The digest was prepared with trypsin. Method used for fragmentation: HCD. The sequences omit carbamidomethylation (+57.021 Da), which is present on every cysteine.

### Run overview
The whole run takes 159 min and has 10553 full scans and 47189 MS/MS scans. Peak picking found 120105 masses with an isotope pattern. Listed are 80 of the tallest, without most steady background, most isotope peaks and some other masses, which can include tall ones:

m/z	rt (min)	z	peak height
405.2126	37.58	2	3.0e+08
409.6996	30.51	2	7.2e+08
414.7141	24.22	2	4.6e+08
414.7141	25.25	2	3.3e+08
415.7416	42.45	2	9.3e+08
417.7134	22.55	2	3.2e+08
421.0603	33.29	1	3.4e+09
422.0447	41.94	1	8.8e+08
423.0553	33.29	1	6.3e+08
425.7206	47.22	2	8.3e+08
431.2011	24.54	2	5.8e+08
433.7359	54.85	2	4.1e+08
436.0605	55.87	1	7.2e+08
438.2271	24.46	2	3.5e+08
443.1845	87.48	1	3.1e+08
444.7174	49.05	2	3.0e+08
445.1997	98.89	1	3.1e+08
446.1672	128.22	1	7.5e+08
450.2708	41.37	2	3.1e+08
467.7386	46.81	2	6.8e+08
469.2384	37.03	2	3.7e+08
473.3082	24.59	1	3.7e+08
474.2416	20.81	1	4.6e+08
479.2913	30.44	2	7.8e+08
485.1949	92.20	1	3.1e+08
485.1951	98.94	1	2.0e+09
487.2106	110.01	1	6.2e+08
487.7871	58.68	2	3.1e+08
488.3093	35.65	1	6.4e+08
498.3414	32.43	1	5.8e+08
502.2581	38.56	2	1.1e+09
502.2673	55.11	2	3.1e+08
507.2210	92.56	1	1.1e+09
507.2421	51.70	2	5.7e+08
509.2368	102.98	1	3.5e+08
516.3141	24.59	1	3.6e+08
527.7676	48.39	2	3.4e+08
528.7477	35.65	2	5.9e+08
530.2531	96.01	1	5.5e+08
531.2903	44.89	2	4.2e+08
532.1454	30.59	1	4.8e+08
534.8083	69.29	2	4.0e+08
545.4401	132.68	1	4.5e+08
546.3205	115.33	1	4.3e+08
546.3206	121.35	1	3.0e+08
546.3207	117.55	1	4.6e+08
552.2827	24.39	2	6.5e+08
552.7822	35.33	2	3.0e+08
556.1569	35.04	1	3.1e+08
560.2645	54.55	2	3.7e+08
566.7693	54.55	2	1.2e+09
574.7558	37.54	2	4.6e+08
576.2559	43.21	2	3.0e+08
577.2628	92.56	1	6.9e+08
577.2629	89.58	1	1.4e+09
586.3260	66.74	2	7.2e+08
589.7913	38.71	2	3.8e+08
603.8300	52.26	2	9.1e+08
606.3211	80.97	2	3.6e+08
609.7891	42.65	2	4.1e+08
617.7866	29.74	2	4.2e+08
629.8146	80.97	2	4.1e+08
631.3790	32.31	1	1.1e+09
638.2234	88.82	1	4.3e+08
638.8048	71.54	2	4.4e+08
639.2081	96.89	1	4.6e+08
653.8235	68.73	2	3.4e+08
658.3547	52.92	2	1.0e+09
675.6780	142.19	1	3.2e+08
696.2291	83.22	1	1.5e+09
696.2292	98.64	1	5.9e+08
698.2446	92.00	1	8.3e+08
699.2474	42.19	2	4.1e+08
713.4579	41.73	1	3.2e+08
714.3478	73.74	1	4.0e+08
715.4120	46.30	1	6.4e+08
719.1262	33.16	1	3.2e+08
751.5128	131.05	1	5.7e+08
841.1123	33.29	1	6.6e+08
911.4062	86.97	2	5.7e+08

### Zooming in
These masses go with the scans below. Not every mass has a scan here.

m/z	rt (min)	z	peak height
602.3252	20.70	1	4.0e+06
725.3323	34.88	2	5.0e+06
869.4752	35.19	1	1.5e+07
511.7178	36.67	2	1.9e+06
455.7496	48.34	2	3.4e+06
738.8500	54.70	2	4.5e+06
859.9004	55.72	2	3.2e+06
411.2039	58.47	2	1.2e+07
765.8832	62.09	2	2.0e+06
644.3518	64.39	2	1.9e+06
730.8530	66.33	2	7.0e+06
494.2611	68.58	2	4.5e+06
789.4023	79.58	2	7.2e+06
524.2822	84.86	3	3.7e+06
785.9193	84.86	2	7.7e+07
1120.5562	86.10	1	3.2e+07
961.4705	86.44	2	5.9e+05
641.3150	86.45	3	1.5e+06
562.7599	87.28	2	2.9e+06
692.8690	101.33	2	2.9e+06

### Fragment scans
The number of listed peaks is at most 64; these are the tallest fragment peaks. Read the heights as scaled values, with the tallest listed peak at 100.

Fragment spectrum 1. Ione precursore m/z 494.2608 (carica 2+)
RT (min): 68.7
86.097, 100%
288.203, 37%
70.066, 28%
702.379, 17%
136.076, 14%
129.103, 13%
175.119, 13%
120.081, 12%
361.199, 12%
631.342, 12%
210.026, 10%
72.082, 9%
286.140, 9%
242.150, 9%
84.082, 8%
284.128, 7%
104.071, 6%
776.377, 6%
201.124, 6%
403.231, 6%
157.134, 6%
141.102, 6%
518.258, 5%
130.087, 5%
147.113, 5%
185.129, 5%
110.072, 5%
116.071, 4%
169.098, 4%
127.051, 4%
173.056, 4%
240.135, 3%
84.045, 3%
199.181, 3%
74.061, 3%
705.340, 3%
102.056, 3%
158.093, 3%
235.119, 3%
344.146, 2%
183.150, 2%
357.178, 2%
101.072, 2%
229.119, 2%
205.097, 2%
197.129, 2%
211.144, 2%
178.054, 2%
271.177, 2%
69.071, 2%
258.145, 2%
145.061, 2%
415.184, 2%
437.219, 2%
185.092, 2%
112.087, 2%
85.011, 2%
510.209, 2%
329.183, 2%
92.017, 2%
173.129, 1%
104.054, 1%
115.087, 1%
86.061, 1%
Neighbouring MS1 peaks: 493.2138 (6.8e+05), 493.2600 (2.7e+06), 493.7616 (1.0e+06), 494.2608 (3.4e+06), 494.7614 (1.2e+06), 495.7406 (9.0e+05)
First choice: GDIAIDDIR (0.50) or GDIALDDIR (0.50)
Fragment matches for the leading candidate: 86.097 (Imm-L/I), 112.087 (Imm-R-17), 145.061 (a2), 157.134 (internal-IA-28), 158.093 (y1-17), 173.056 (b2), 175.119 (y1), 185.129 (internal-IA), 201.124 (internal-DI-28), 229.119 (internal-DI), 258.145 (a3), 271.177 (y2-17), 286.140 (b3), 288.203 (y2), 329.183 (a4), 344.146 (internal-IDD), 357.178 (b4), 403.231 (y3), 415.184 (internal-AIDD), 518.258 (y4), 631.342 (y5), 702.379 (y6)

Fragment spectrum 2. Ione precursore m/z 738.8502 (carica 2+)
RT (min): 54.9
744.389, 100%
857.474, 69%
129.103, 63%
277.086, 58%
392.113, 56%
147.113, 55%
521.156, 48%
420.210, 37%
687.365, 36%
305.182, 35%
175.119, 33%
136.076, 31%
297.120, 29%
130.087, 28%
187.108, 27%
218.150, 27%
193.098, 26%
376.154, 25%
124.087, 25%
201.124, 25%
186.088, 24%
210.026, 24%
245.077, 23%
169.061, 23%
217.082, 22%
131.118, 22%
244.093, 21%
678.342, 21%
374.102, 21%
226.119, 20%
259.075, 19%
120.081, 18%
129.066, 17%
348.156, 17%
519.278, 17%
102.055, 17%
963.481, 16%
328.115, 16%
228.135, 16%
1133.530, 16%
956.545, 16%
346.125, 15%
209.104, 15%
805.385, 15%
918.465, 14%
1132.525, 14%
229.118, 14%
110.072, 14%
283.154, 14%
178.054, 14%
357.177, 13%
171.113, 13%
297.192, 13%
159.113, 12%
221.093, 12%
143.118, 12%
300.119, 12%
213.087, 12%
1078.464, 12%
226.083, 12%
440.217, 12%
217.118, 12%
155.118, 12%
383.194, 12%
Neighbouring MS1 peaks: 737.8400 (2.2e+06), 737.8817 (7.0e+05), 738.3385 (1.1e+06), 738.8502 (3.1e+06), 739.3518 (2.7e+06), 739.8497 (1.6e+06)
First choice: DEM[Oxidation]EVIGPAVDGTK (0.99)
Fragment matches: 102.055 (Imm-E), 129.103 (y1-18), 130.087 (y1-17), 147.113 (y1), 217.082 (a2), 226.119 (internal-GPA), 245.077 (b2), 305.182 (y3), 328.115 (b3-64), 374.102 (b3-18), 376.154 (internal-M[Oxidation]EV), 383.194 (internal-PAVD), 392.113 (b3), 420.210 (y4), 440.217 (internal-PAVDG), 519.278 (y5), 521.156 (b4), 687.365 (y7), 744.389 (y8), 857.474 (y9), 956.545 (y10)

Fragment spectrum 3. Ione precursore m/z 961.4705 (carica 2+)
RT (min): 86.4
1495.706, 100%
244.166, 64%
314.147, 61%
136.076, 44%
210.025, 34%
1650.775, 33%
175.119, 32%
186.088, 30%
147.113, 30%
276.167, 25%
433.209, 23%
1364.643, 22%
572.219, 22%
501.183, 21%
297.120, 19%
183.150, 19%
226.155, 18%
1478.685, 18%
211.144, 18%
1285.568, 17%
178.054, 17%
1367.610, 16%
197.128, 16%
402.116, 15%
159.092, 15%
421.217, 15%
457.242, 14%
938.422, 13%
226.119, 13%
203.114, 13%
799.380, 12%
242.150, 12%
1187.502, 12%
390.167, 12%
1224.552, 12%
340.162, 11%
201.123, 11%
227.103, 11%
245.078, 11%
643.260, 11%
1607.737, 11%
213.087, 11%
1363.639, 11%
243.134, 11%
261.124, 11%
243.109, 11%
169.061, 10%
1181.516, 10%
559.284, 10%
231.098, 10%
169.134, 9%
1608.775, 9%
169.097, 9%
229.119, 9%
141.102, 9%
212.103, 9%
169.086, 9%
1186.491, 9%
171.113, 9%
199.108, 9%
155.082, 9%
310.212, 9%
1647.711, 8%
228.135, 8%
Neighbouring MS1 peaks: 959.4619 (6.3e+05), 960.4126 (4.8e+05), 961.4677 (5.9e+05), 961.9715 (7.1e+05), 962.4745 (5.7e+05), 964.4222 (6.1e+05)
First choice: ANQLPLVTEFNDENAPK and a sodium ion in place of a proton (+21.982 Da), position not fixed by the fragments (0.90)
Fragment matches: 147.113 (y1), 169.061 (b2-17), 186.088 (b2), 226.155 (y2-18), 244.166 (y2), 297.120 (b3-17), 310.212 (internal-PLV), 314.147 (b3), 1186.491 (y10), 1187.502 (y10 iso1), 1285.568 (y11), 1364.643 (b12), 1478.685 (y13-17), 1495.706 (y13), 1607.737 (b14), 1608.775 (y14)

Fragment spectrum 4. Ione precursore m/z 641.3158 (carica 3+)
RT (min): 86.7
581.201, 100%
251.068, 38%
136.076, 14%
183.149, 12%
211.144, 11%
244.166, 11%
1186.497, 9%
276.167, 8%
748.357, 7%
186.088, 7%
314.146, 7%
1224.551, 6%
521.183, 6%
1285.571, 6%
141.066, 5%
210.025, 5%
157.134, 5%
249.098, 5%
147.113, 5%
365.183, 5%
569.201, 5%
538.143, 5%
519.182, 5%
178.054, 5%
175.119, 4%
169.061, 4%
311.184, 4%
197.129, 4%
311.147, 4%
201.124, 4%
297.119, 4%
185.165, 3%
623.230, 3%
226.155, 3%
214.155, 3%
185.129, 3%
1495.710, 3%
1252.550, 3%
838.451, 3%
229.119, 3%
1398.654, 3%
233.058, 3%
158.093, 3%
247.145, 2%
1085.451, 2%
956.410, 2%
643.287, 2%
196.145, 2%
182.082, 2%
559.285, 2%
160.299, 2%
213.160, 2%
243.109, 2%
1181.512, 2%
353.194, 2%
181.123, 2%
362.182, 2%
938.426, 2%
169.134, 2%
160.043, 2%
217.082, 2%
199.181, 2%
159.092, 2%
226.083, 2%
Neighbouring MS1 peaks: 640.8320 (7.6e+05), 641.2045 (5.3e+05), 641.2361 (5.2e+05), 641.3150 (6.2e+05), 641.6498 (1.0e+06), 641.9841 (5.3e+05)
The same neutral mass as scan 3, at another charge and at about the same time. A modification may sit on another residue here, which would move the fragments between the two sites. Shared peaks include scan 3's b2, b3, y1, y2, y10, y11 and y13.
First choice: ANQLPLVTEFNDENAPK with a sodium ion in place of a proton (+21.982 Da) (unlocalised) (0.90)
Fragment matches: 147.113 (y1), 158.093 (a2), 169.061 (b2-17), 186.088 (b2), 226.155 (y2-18), 244.166 (y2), 297.119 (b3-17), 314.146 (b3), 643.287 (y11^2), 748.357 (y13^2), 956.410 (y8), 1085.451 (y9), 1186.497 (y10), 1285.571 (y11), 1398.654 (y12), 1495.710 (y13)

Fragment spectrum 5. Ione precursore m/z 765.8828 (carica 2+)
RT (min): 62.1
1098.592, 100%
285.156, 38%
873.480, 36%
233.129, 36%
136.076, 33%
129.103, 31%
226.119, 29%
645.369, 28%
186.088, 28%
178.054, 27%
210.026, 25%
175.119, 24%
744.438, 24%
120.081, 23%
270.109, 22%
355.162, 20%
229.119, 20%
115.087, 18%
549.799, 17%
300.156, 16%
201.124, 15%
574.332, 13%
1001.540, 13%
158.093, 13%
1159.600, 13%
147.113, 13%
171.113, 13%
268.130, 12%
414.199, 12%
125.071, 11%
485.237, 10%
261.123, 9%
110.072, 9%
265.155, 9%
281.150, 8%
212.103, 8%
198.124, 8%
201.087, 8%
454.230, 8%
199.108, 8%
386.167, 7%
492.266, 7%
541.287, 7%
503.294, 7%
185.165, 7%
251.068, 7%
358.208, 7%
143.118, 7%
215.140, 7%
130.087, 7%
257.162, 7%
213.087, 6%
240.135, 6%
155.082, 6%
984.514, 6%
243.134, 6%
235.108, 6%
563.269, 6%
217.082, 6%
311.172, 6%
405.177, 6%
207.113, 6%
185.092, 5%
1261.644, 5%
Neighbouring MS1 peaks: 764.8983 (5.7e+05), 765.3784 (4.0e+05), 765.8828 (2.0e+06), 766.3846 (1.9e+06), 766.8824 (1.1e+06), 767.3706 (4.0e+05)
First choice: GDPYPQEVAATVQR (0.99)
Fragment matches: 136.076 (Imm-Y), 158.093 (y1-17), 175.119 (y1), 270.109 (b3), 300.156 (internal-EVA), 355.162 (internal-PQE), 454.230 (internal-PQEV), 492.266 (y9-18^2), 503.294 (y4), 541.287 (y10-17^2), 549.799 (y10^2), 574.332 (y5), 645.369 (y6), 744.438 (y7), 873.480 (y8), 984.514 (y9-17), 1001.540 (y9), 1098.592 (y10)

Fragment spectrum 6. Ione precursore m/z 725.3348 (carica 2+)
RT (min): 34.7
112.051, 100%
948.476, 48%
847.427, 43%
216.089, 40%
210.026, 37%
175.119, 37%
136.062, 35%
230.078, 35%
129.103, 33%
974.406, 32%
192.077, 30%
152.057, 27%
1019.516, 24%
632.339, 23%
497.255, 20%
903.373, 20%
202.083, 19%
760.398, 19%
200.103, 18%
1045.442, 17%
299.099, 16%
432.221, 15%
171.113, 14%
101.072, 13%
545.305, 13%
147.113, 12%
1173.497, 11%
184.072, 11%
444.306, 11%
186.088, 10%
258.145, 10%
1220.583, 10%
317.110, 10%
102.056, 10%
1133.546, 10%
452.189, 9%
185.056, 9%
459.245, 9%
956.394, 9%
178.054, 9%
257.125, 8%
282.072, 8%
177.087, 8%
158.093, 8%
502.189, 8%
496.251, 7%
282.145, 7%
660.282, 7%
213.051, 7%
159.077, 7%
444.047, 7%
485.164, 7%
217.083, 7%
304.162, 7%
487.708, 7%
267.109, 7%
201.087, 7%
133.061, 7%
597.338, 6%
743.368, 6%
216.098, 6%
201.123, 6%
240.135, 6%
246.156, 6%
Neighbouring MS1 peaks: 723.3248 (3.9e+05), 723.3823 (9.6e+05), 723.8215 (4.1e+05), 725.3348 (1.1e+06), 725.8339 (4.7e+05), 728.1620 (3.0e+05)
First choice: NDSNATSQSLQER (0.99)
Fragment matches: 101.072 (Imm-Q), 102.056 (Imm-E), 158.093 (y1-17), 175.119 (y1), 202.083 (a2), 213.051 (b2-17), 230.078 (b2), 299.099 (b3-18), 304.162 (y2), 317.110 (b3), 432.221 (y3), 485.164 (b5-17), 502.189 (b5), 545.305 (y4), 632.339 (y5), 743.368 (y6-17), 760.398 (y6), 847.427 (y7), 948.476 (y8), 1019.516 (y9), 1133.546 (y10), 1220.583 (y11)

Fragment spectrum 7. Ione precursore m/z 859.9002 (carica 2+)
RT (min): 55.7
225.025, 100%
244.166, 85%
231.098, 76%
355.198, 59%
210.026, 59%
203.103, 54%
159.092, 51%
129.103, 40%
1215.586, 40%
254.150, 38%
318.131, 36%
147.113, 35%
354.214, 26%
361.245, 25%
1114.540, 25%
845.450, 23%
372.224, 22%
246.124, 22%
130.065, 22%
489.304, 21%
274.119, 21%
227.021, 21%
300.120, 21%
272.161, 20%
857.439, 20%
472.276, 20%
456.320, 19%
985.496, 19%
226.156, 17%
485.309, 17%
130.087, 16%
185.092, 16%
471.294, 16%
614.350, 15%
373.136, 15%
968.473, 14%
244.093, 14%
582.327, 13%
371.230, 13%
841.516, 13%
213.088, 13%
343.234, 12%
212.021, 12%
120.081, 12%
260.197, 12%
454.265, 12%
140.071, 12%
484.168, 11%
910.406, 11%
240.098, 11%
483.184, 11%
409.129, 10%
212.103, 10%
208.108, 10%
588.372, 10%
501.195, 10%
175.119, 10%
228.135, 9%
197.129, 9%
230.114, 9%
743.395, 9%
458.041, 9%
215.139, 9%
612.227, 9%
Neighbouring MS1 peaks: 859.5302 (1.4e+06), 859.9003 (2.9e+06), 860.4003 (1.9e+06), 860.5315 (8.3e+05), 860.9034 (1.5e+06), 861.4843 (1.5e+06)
First choice: TESWTEQNEEIQPK (0.99)
Fragment matches: 129.103 (y1-18), 130.087 (y1-17), 147.113 (y1), 159.092 (Imm-W), 203.103 (a2), 213.088 (b2-18), 226.156 (y2-18), 231.098 (b2), 244.093 (internal-NE), 244.166 (y2), 246.124 (internal-SW-28), 274.119 (internal-SW), 300.120 (b3-18), 318.131 (b3), 354.214 (y3-18), 355.198 (y3-17), 372.224 (y3), 373.136 (internal-NEE), 485.309 (y4), 501.195 (internal-EQNE), 614.350 (y5), 743.395 (y6), 857.439 (y7), 968.473 (y8-17), 985.496 (y8), 1114.540 (y9), 1215.586 (y10)

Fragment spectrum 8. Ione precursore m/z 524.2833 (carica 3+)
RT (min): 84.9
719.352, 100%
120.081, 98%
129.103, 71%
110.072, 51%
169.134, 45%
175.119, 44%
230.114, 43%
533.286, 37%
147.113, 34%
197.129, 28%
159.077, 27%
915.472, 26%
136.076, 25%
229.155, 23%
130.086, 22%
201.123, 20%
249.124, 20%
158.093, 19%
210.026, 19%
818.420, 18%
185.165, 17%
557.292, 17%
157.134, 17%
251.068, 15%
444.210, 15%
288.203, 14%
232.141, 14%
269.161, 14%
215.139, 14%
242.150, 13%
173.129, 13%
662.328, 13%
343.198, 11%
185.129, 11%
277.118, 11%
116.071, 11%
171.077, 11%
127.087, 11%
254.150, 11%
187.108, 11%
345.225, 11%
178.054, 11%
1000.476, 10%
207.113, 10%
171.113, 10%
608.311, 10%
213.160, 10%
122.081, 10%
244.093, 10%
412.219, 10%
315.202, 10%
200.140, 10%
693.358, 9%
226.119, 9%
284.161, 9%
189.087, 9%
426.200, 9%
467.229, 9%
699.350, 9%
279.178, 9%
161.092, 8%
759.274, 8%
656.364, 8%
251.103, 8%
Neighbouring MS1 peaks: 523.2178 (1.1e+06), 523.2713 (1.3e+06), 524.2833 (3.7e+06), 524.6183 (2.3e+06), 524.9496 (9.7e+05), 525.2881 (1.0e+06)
First choice: TGAIVDVPVGEGMLGR (0.99)
Fragment matches: 158.093 (y1-17), 159.077 (b2), 175.119 (y1), 230.114 (b3), 232.141 (y2), 242.150 (internal-GAI), 244.093 (internal-GEG), 254.150 (internal-PVG), 315.202 (a4), 343.198 (b4), 345.225 (y3), 533.286 (y5), 557.292 (b6), 656.364 (b7), 662.328 (y6), 719.352 (y7), 818.420 (y8), 915.472 (y9)

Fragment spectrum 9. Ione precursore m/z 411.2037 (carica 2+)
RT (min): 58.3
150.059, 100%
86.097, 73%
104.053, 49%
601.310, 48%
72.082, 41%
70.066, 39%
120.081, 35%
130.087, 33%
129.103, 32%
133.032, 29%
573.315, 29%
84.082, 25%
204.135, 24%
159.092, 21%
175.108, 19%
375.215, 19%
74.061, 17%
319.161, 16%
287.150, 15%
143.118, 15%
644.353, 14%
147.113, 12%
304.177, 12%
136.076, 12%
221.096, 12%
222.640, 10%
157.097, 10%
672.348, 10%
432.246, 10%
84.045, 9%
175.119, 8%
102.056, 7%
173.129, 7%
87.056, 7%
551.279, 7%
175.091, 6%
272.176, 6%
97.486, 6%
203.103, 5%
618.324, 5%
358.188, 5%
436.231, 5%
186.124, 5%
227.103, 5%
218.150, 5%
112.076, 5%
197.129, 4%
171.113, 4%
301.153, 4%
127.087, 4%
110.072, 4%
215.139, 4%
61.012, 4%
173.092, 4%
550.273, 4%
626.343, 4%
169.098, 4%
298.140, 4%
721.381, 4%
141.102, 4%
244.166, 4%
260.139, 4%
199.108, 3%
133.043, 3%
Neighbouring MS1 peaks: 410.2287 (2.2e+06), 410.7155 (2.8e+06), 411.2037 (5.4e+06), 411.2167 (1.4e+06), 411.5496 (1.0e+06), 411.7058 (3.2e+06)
First choice: FRAPEAM (0.85)
Fragment matches: 70.066 (Imm-P), 84.045 (Imm-E-18), 102.056 (Imm-E), 104.053 (Imm-M), 120.081 (Imm-F), 150.059 (y1), 221.096 (y2), 287.150 (b2-17), 298.140 (internal-APE), 304.177 (b2), 358.188 (b3-17), 375.215 (b3), 573.315 (a5), 601.310 (b5), 644.353 (a6), 672.348 (b6)

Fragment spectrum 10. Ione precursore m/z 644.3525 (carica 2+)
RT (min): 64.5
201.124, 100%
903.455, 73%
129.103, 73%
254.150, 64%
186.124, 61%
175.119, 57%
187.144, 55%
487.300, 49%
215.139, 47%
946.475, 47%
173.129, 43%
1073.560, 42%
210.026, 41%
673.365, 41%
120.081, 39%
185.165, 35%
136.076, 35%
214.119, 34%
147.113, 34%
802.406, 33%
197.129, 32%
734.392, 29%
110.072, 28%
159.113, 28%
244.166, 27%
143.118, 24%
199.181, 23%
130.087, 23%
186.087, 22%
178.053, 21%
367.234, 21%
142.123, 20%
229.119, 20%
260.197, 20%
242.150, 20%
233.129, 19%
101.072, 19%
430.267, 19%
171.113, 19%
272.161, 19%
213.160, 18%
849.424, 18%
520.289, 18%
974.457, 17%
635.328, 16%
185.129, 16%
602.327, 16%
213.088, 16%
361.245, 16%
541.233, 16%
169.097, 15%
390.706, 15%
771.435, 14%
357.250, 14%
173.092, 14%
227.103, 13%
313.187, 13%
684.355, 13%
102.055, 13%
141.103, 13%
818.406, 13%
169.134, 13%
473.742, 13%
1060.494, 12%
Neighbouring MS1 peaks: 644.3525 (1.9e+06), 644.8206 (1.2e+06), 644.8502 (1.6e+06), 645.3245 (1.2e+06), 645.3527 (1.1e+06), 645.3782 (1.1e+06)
First choice: LTGLTEADLQAR (0.99)
Fragment matches: 101.072 (Imm-Q), 102.055 (Imm-E), 175.119 (y1), 187.144 (a2), 197.129 (b2-18), 215.139 (b2), 244.166 (a3), 254.150 (b3-18), 272.161 (b3), 313.187 (internal-LQA), 367.234 (b4-18), 487.300 (y4), 602.327 (y5), 673.365 (y6), 802.406 (y7), 903.455 (y8), 1073.560 (y10)

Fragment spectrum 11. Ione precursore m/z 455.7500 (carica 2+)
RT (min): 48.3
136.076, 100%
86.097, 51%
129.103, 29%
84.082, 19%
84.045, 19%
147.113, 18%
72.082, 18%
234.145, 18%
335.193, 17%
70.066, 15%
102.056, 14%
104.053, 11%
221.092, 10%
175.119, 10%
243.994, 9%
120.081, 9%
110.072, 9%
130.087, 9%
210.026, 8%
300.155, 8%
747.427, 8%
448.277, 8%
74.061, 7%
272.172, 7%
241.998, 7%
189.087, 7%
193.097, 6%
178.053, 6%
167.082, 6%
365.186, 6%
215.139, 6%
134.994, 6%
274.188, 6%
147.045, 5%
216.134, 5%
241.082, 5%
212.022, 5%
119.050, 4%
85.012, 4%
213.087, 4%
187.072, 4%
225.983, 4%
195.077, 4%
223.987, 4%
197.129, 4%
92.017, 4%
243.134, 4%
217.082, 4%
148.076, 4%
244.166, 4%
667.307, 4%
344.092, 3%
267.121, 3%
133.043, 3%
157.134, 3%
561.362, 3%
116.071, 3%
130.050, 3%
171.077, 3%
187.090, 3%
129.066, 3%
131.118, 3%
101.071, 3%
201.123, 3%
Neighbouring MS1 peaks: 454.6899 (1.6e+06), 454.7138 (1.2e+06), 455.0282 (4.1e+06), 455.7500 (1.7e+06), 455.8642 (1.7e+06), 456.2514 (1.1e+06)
First choice: YGEIITSK (0.99)
Fragment matches: 74.061 (Imm-T), 84.045 (Imm-E-18), 84.082 (Imm-K-17), 86.097 (Imm-L/I), 102.056 (Imm-E), 129.103 (y1-18), 130.087 (y1-17), 136.076 (Imm-Y), 147.113 (y1), 171.077 (internal-TS-18), 187.072 (internal-GE), 189.087 (internal-TS), 193.097 (a2), 197.129 (internal-IT-18), 215.139 (internal-IT), 216.134 (y2-18), 221.092 (b2), 234.145 (y2), 243.134 (internal-EI), 300.155 (internal-GEI), 335.193 (y3), 448.277 (y4), 561.362 (y5), 747.427 (y7)

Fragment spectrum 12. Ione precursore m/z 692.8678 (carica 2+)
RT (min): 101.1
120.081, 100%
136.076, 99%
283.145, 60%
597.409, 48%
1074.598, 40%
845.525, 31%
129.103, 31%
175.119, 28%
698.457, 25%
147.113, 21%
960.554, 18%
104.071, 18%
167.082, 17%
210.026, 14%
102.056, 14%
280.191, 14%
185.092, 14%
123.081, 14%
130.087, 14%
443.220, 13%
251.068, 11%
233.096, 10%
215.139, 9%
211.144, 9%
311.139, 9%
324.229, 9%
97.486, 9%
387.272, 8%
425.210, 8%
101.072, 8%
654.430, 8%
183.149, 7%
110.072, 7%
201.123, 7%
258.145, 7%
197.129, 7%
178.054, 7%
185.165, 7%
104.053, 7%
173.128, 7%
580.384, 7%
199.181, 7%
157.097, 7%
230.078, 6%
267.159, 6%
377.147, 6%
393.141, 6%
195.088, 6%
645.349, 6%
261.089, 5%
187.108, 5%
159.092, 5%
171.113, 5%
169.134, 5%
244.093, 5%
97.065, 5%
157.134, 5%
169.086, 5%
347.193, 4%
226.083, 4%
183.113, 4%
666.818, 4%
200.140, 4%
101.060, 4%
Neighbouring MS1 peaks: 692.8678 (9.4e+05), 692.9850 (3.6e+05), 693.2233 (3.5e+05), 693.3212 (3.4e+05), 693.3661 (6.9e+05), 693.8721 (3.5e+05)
First choice: FYNDFTPILVR (0.99)
Fragment matches: 120.081 (Imm-F), 136.076 (Imm-Y), 175.119 (y1), 183.149 (internal-PI-28), 211.144 (internal-PI), 230.078 (internal-ND), 283.145 (a2), 311.139 (b2), 324.229 (internal-PIL), 377.147 (internal-NDF), 387.272 (y3), 393.141 (internal-YND), 580.384 (y5-17), 597.409 (y5), 698.457 (y6), 845.525 (y7), 960.554 (y8), 1074.598 (y9)

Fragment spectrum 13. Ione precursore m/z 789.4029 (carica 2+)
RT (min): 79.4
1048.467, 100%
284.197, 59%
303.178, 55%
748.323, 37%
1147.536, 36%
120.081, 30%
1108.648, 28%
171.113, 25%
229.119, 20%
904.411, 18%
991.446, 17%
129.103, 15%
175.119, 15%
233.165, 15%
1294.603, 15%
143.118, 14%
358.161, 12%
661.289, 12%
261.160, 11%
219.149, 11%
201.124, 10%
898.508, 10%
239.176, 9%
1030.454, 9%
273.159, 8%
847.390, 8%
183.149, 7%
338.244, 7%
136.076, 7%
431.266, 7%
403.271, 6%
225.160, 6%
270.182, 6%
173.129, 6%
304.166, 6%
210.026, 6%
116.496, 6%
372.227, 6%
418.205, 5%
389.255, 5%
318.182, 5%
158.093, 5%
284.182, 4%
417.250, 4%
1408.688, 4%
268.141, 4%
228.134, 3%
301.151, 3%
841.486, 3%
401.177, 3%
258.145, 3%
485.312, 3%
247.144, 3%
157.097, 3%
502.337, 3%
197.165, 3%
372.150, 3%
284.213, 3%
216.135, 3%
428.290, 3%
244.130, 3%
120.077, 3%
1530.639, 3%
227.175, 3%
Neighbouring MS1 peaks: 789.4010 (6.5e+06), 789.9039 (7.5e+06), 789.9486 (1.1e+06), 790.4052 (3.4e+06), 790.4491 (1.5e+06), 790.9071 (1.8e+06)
First choice: GLLFVGSGVSGGEDGAR (0.99)
Fragment matches: 120.081 (Imm-F), 129.103 (internal-VG-28), 143.118 (a2), 157.097 (internal-VG), 158.093 (y1-17), 171.113 (b2), 175.119 (y1), 219.149 (internal-FV-28), 227.175 (internal-LL), 233.165 (internal-LF-28), 244.130 (internal-VGS), 247.144 (internal-FV), 261.160 (internal-LF), 284.197 (b3), 301.151 (internal-VGSG), 303.178 (y3), 304.166 (internal-FVG), 401.177 (y4-17), 403.271 (a4), 417.250 (internal-LFVG), 418.205 (y4), 431.266 (b4), 661.289 (y7), 748.323 (y8), 847.390 (y9), 904.411 (y10), 991.446 (y11), 1030.454 (y12-18), 1048.467 (y12), 1147.536 (y13), 1294.603 (y14)

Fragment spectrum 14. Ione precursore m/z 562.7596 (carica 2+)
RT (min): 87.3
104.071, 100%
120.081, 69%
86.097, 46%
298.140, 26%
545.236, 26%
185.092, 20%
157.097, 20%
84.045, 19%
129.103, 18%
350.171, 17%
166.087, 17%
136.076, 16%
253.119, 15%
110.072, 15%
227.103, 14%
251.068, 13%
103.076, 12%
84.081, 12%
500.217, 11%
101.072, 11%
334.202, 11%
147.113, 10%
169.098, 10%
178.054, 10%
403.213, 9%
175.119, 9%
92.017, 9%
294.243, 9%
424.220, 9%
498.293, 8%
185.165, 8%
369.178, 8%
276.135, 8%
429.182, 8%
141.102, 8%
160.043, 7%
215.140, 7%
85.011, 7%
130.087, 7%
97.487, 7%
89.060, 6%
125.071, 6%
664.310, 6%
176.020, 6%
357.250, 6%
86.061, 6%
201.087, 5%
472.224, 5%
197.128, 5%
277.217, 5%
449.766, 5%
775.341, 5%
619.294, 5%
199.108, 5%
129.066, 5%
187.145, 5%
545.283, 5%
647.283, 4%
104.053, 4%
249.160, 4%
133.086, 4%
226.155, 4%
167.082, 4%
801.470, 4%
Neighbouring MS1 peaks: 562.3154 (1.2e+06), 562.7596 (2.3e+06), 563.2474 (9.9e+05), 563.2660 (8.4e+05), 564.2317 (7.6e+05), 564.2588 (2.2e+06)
First choice: APEAMFQPSF (0.99)
Fragment matches: 84.045 (Imm-E-18), 101.072 (Imm-Q), 104.053 (Imm-M), 120.081 (Imm-F), 141.102 (a2), 166.087 (y1), 169.098 (b2), 253.119 (y2), 298.140 (b3), 350.171 (y3), 369.178 (b4), 429.182 (internal-PEAM), 472.224 (a5), 500.217 (b5), 619.294 (a6), 647.283 (b6), 775.341 (b7)

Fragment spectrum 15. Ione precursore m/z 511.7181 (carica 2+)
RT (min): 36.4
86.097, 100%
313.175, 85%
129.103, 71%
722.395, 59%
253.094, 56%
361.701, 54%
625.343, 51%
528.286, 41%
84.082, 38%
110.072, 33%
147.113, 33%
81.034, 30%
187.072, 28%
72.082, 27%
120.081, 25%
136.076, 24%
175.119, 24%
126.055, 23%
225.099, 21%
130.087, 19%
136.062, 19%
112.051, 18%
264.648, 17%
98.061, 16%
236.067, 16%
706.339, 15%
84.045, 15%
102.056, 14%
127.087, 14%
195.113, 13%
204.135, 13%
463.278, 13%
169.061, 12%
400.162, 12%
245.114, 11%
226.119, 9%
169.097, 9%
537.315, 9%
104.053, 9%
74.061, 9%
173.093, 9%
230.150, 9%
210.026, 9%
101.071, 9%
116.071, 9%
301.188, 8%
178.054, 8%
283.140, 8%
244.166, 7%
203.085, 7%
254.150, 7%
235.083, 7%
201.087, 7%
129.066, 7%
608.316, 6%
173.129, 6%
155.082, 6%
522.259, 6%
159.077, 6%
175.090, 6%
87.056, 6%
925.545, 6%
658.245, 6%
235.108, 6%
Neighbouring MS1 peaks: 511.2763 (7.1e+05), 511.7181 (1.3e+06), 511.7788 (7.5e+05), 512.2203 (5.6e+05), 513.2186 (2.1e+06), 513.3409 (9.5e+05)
First choice: DHFEEAM[Oxidation]K (0.98)
Fragment matches: 84.045 (Imm-E-18), 84.082 (Imm-K-17), 102.056 (Imm-E), 104.053 (Imm-M), 110.072 (Imm-H), 120.081 (Imm-F), 129.103 (y1-18), 130.087 (y1-17), 147.113 (y1), 225.099 (a2), 230.150 (y2-64), 235.083 (b2-18), 253.094 (b2), 301.188 (y3-64), 400.162 (b3), 658.245 (b5), 706.339 (y6-64)

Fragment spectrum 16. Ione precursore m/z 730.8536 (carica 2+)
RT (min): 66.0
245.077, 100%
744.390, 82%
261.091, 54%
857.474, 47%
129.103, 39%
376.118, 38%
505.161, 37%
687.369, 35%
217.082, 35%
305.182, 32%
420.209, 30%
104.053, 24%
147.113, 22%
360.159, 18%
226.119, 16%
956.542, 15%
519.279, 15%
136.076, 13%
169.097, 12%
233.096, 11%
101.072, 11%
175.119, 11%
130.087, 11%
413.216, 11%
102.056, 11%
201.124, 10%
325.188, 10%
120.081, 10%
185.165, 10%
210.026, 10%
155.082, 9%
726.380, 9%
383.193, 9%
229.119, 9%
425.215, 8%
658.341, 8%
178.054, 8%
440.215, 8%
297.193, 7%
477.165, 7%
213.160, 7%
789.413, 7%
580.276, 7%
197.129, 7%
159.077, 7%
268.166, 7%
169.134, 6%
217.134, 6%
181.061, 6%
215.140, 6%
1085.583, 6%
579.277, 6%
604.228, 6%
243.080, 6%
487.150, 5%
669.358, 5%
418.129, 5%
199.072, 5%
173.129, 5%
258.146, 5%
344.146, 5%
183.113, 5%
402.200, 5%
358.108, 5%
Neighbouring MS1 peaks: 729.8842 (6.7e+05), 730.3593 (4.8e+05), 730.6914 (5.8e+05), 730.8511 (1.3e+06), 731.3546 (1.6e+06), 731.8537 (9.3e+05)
Against scan 2, the neutral mass is about 15.99 Da lighter. Recurring here: scan 2's y1, y3, y4, y5, y7, y8, y9 and y10. Shifted by that mass: scan 2's b3 to 376.118, b4 to 505.161.
First choice: DEMEVIGPAVDGTK (0.99)
Fragment matches: 102.056 (Imm-E), 104.053 (Imm-M), 129.103 (y1-18), 130.087 (y1-17), 147.113 (y1), 155.082 (internal-GP), 159.077 (internal-GT), 169.097 (internal-PA), 185.165 (internal-VI-28), 201.124 (internal-EV-28), 213.160 (internal-VI), 217.082 (a2), 226.119 (internal-GPA), 229.119 (internal-EV), 233.096 (internal-EM-28), 243.080 (internal-EM-18), 245.077 (b2), 261.091 (internal-EM), 268.166 (internal-IGP), 305.182 (y3), 325.188 (internal-GPAV), 358.108 (b3-18), 360.159 (internal-MEV), 376.118 (b3), 383.193 (internal-PAVD), 402.200 (y4-18), 420.209 (y4), 440.215 (internal-PAVDG), 477.165 (a4), 487.150 (b4-18), 505.161 (b4), 519.279 (y5), 604.228 (b5), 669.358 (y7-18), 687.369 (y7), 726.380 (y8-18), 744.390 (y8), 857.474 (y9), 956.542 (y10), 1085.583 (y11)

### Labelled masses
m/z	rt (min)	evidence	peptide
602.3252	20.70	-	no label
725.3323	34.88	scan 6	NDSNATSQSLQER
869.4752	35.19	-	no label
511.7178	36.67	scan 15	DHFEEAM[Oxidation]K
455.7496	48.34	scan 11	YGEIITSK
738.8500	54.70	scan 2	DEM[Oxidation]EVIGPAVDGTK
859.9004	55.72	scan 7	TESWTEQNEEIQPK
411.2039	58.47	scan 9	FRAPEAM
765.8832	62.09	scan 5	GDPYPQEVAATVQR
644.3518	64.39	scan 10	LTGLTEADLQAR
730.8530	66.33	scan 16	DEMEVIGPAVDGTK
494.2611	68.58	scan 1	GDIAIDDIR (I or L uncertain)
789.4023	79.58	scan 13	GLLFVGSGVSGGEDGAR
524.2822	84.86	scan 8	TGAIVDVPVGEGMLGR
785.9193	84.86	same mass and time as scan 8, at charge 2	TGAIVDVPVGEGMLGR
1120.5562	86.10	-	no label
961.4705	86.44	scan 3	ANQLPLVTEFNDENAPK, carrying a sodium ion in place of a proton (+21.982 Da) at an undetermined site
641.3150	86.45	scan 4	ANQLPLVTEFNDENAPK plus a sodium ion in place of a proton (+21.982 Da), site not determined
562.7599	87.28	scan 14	APEAMFQPSF
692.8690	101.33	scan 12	FYNDFTPILVR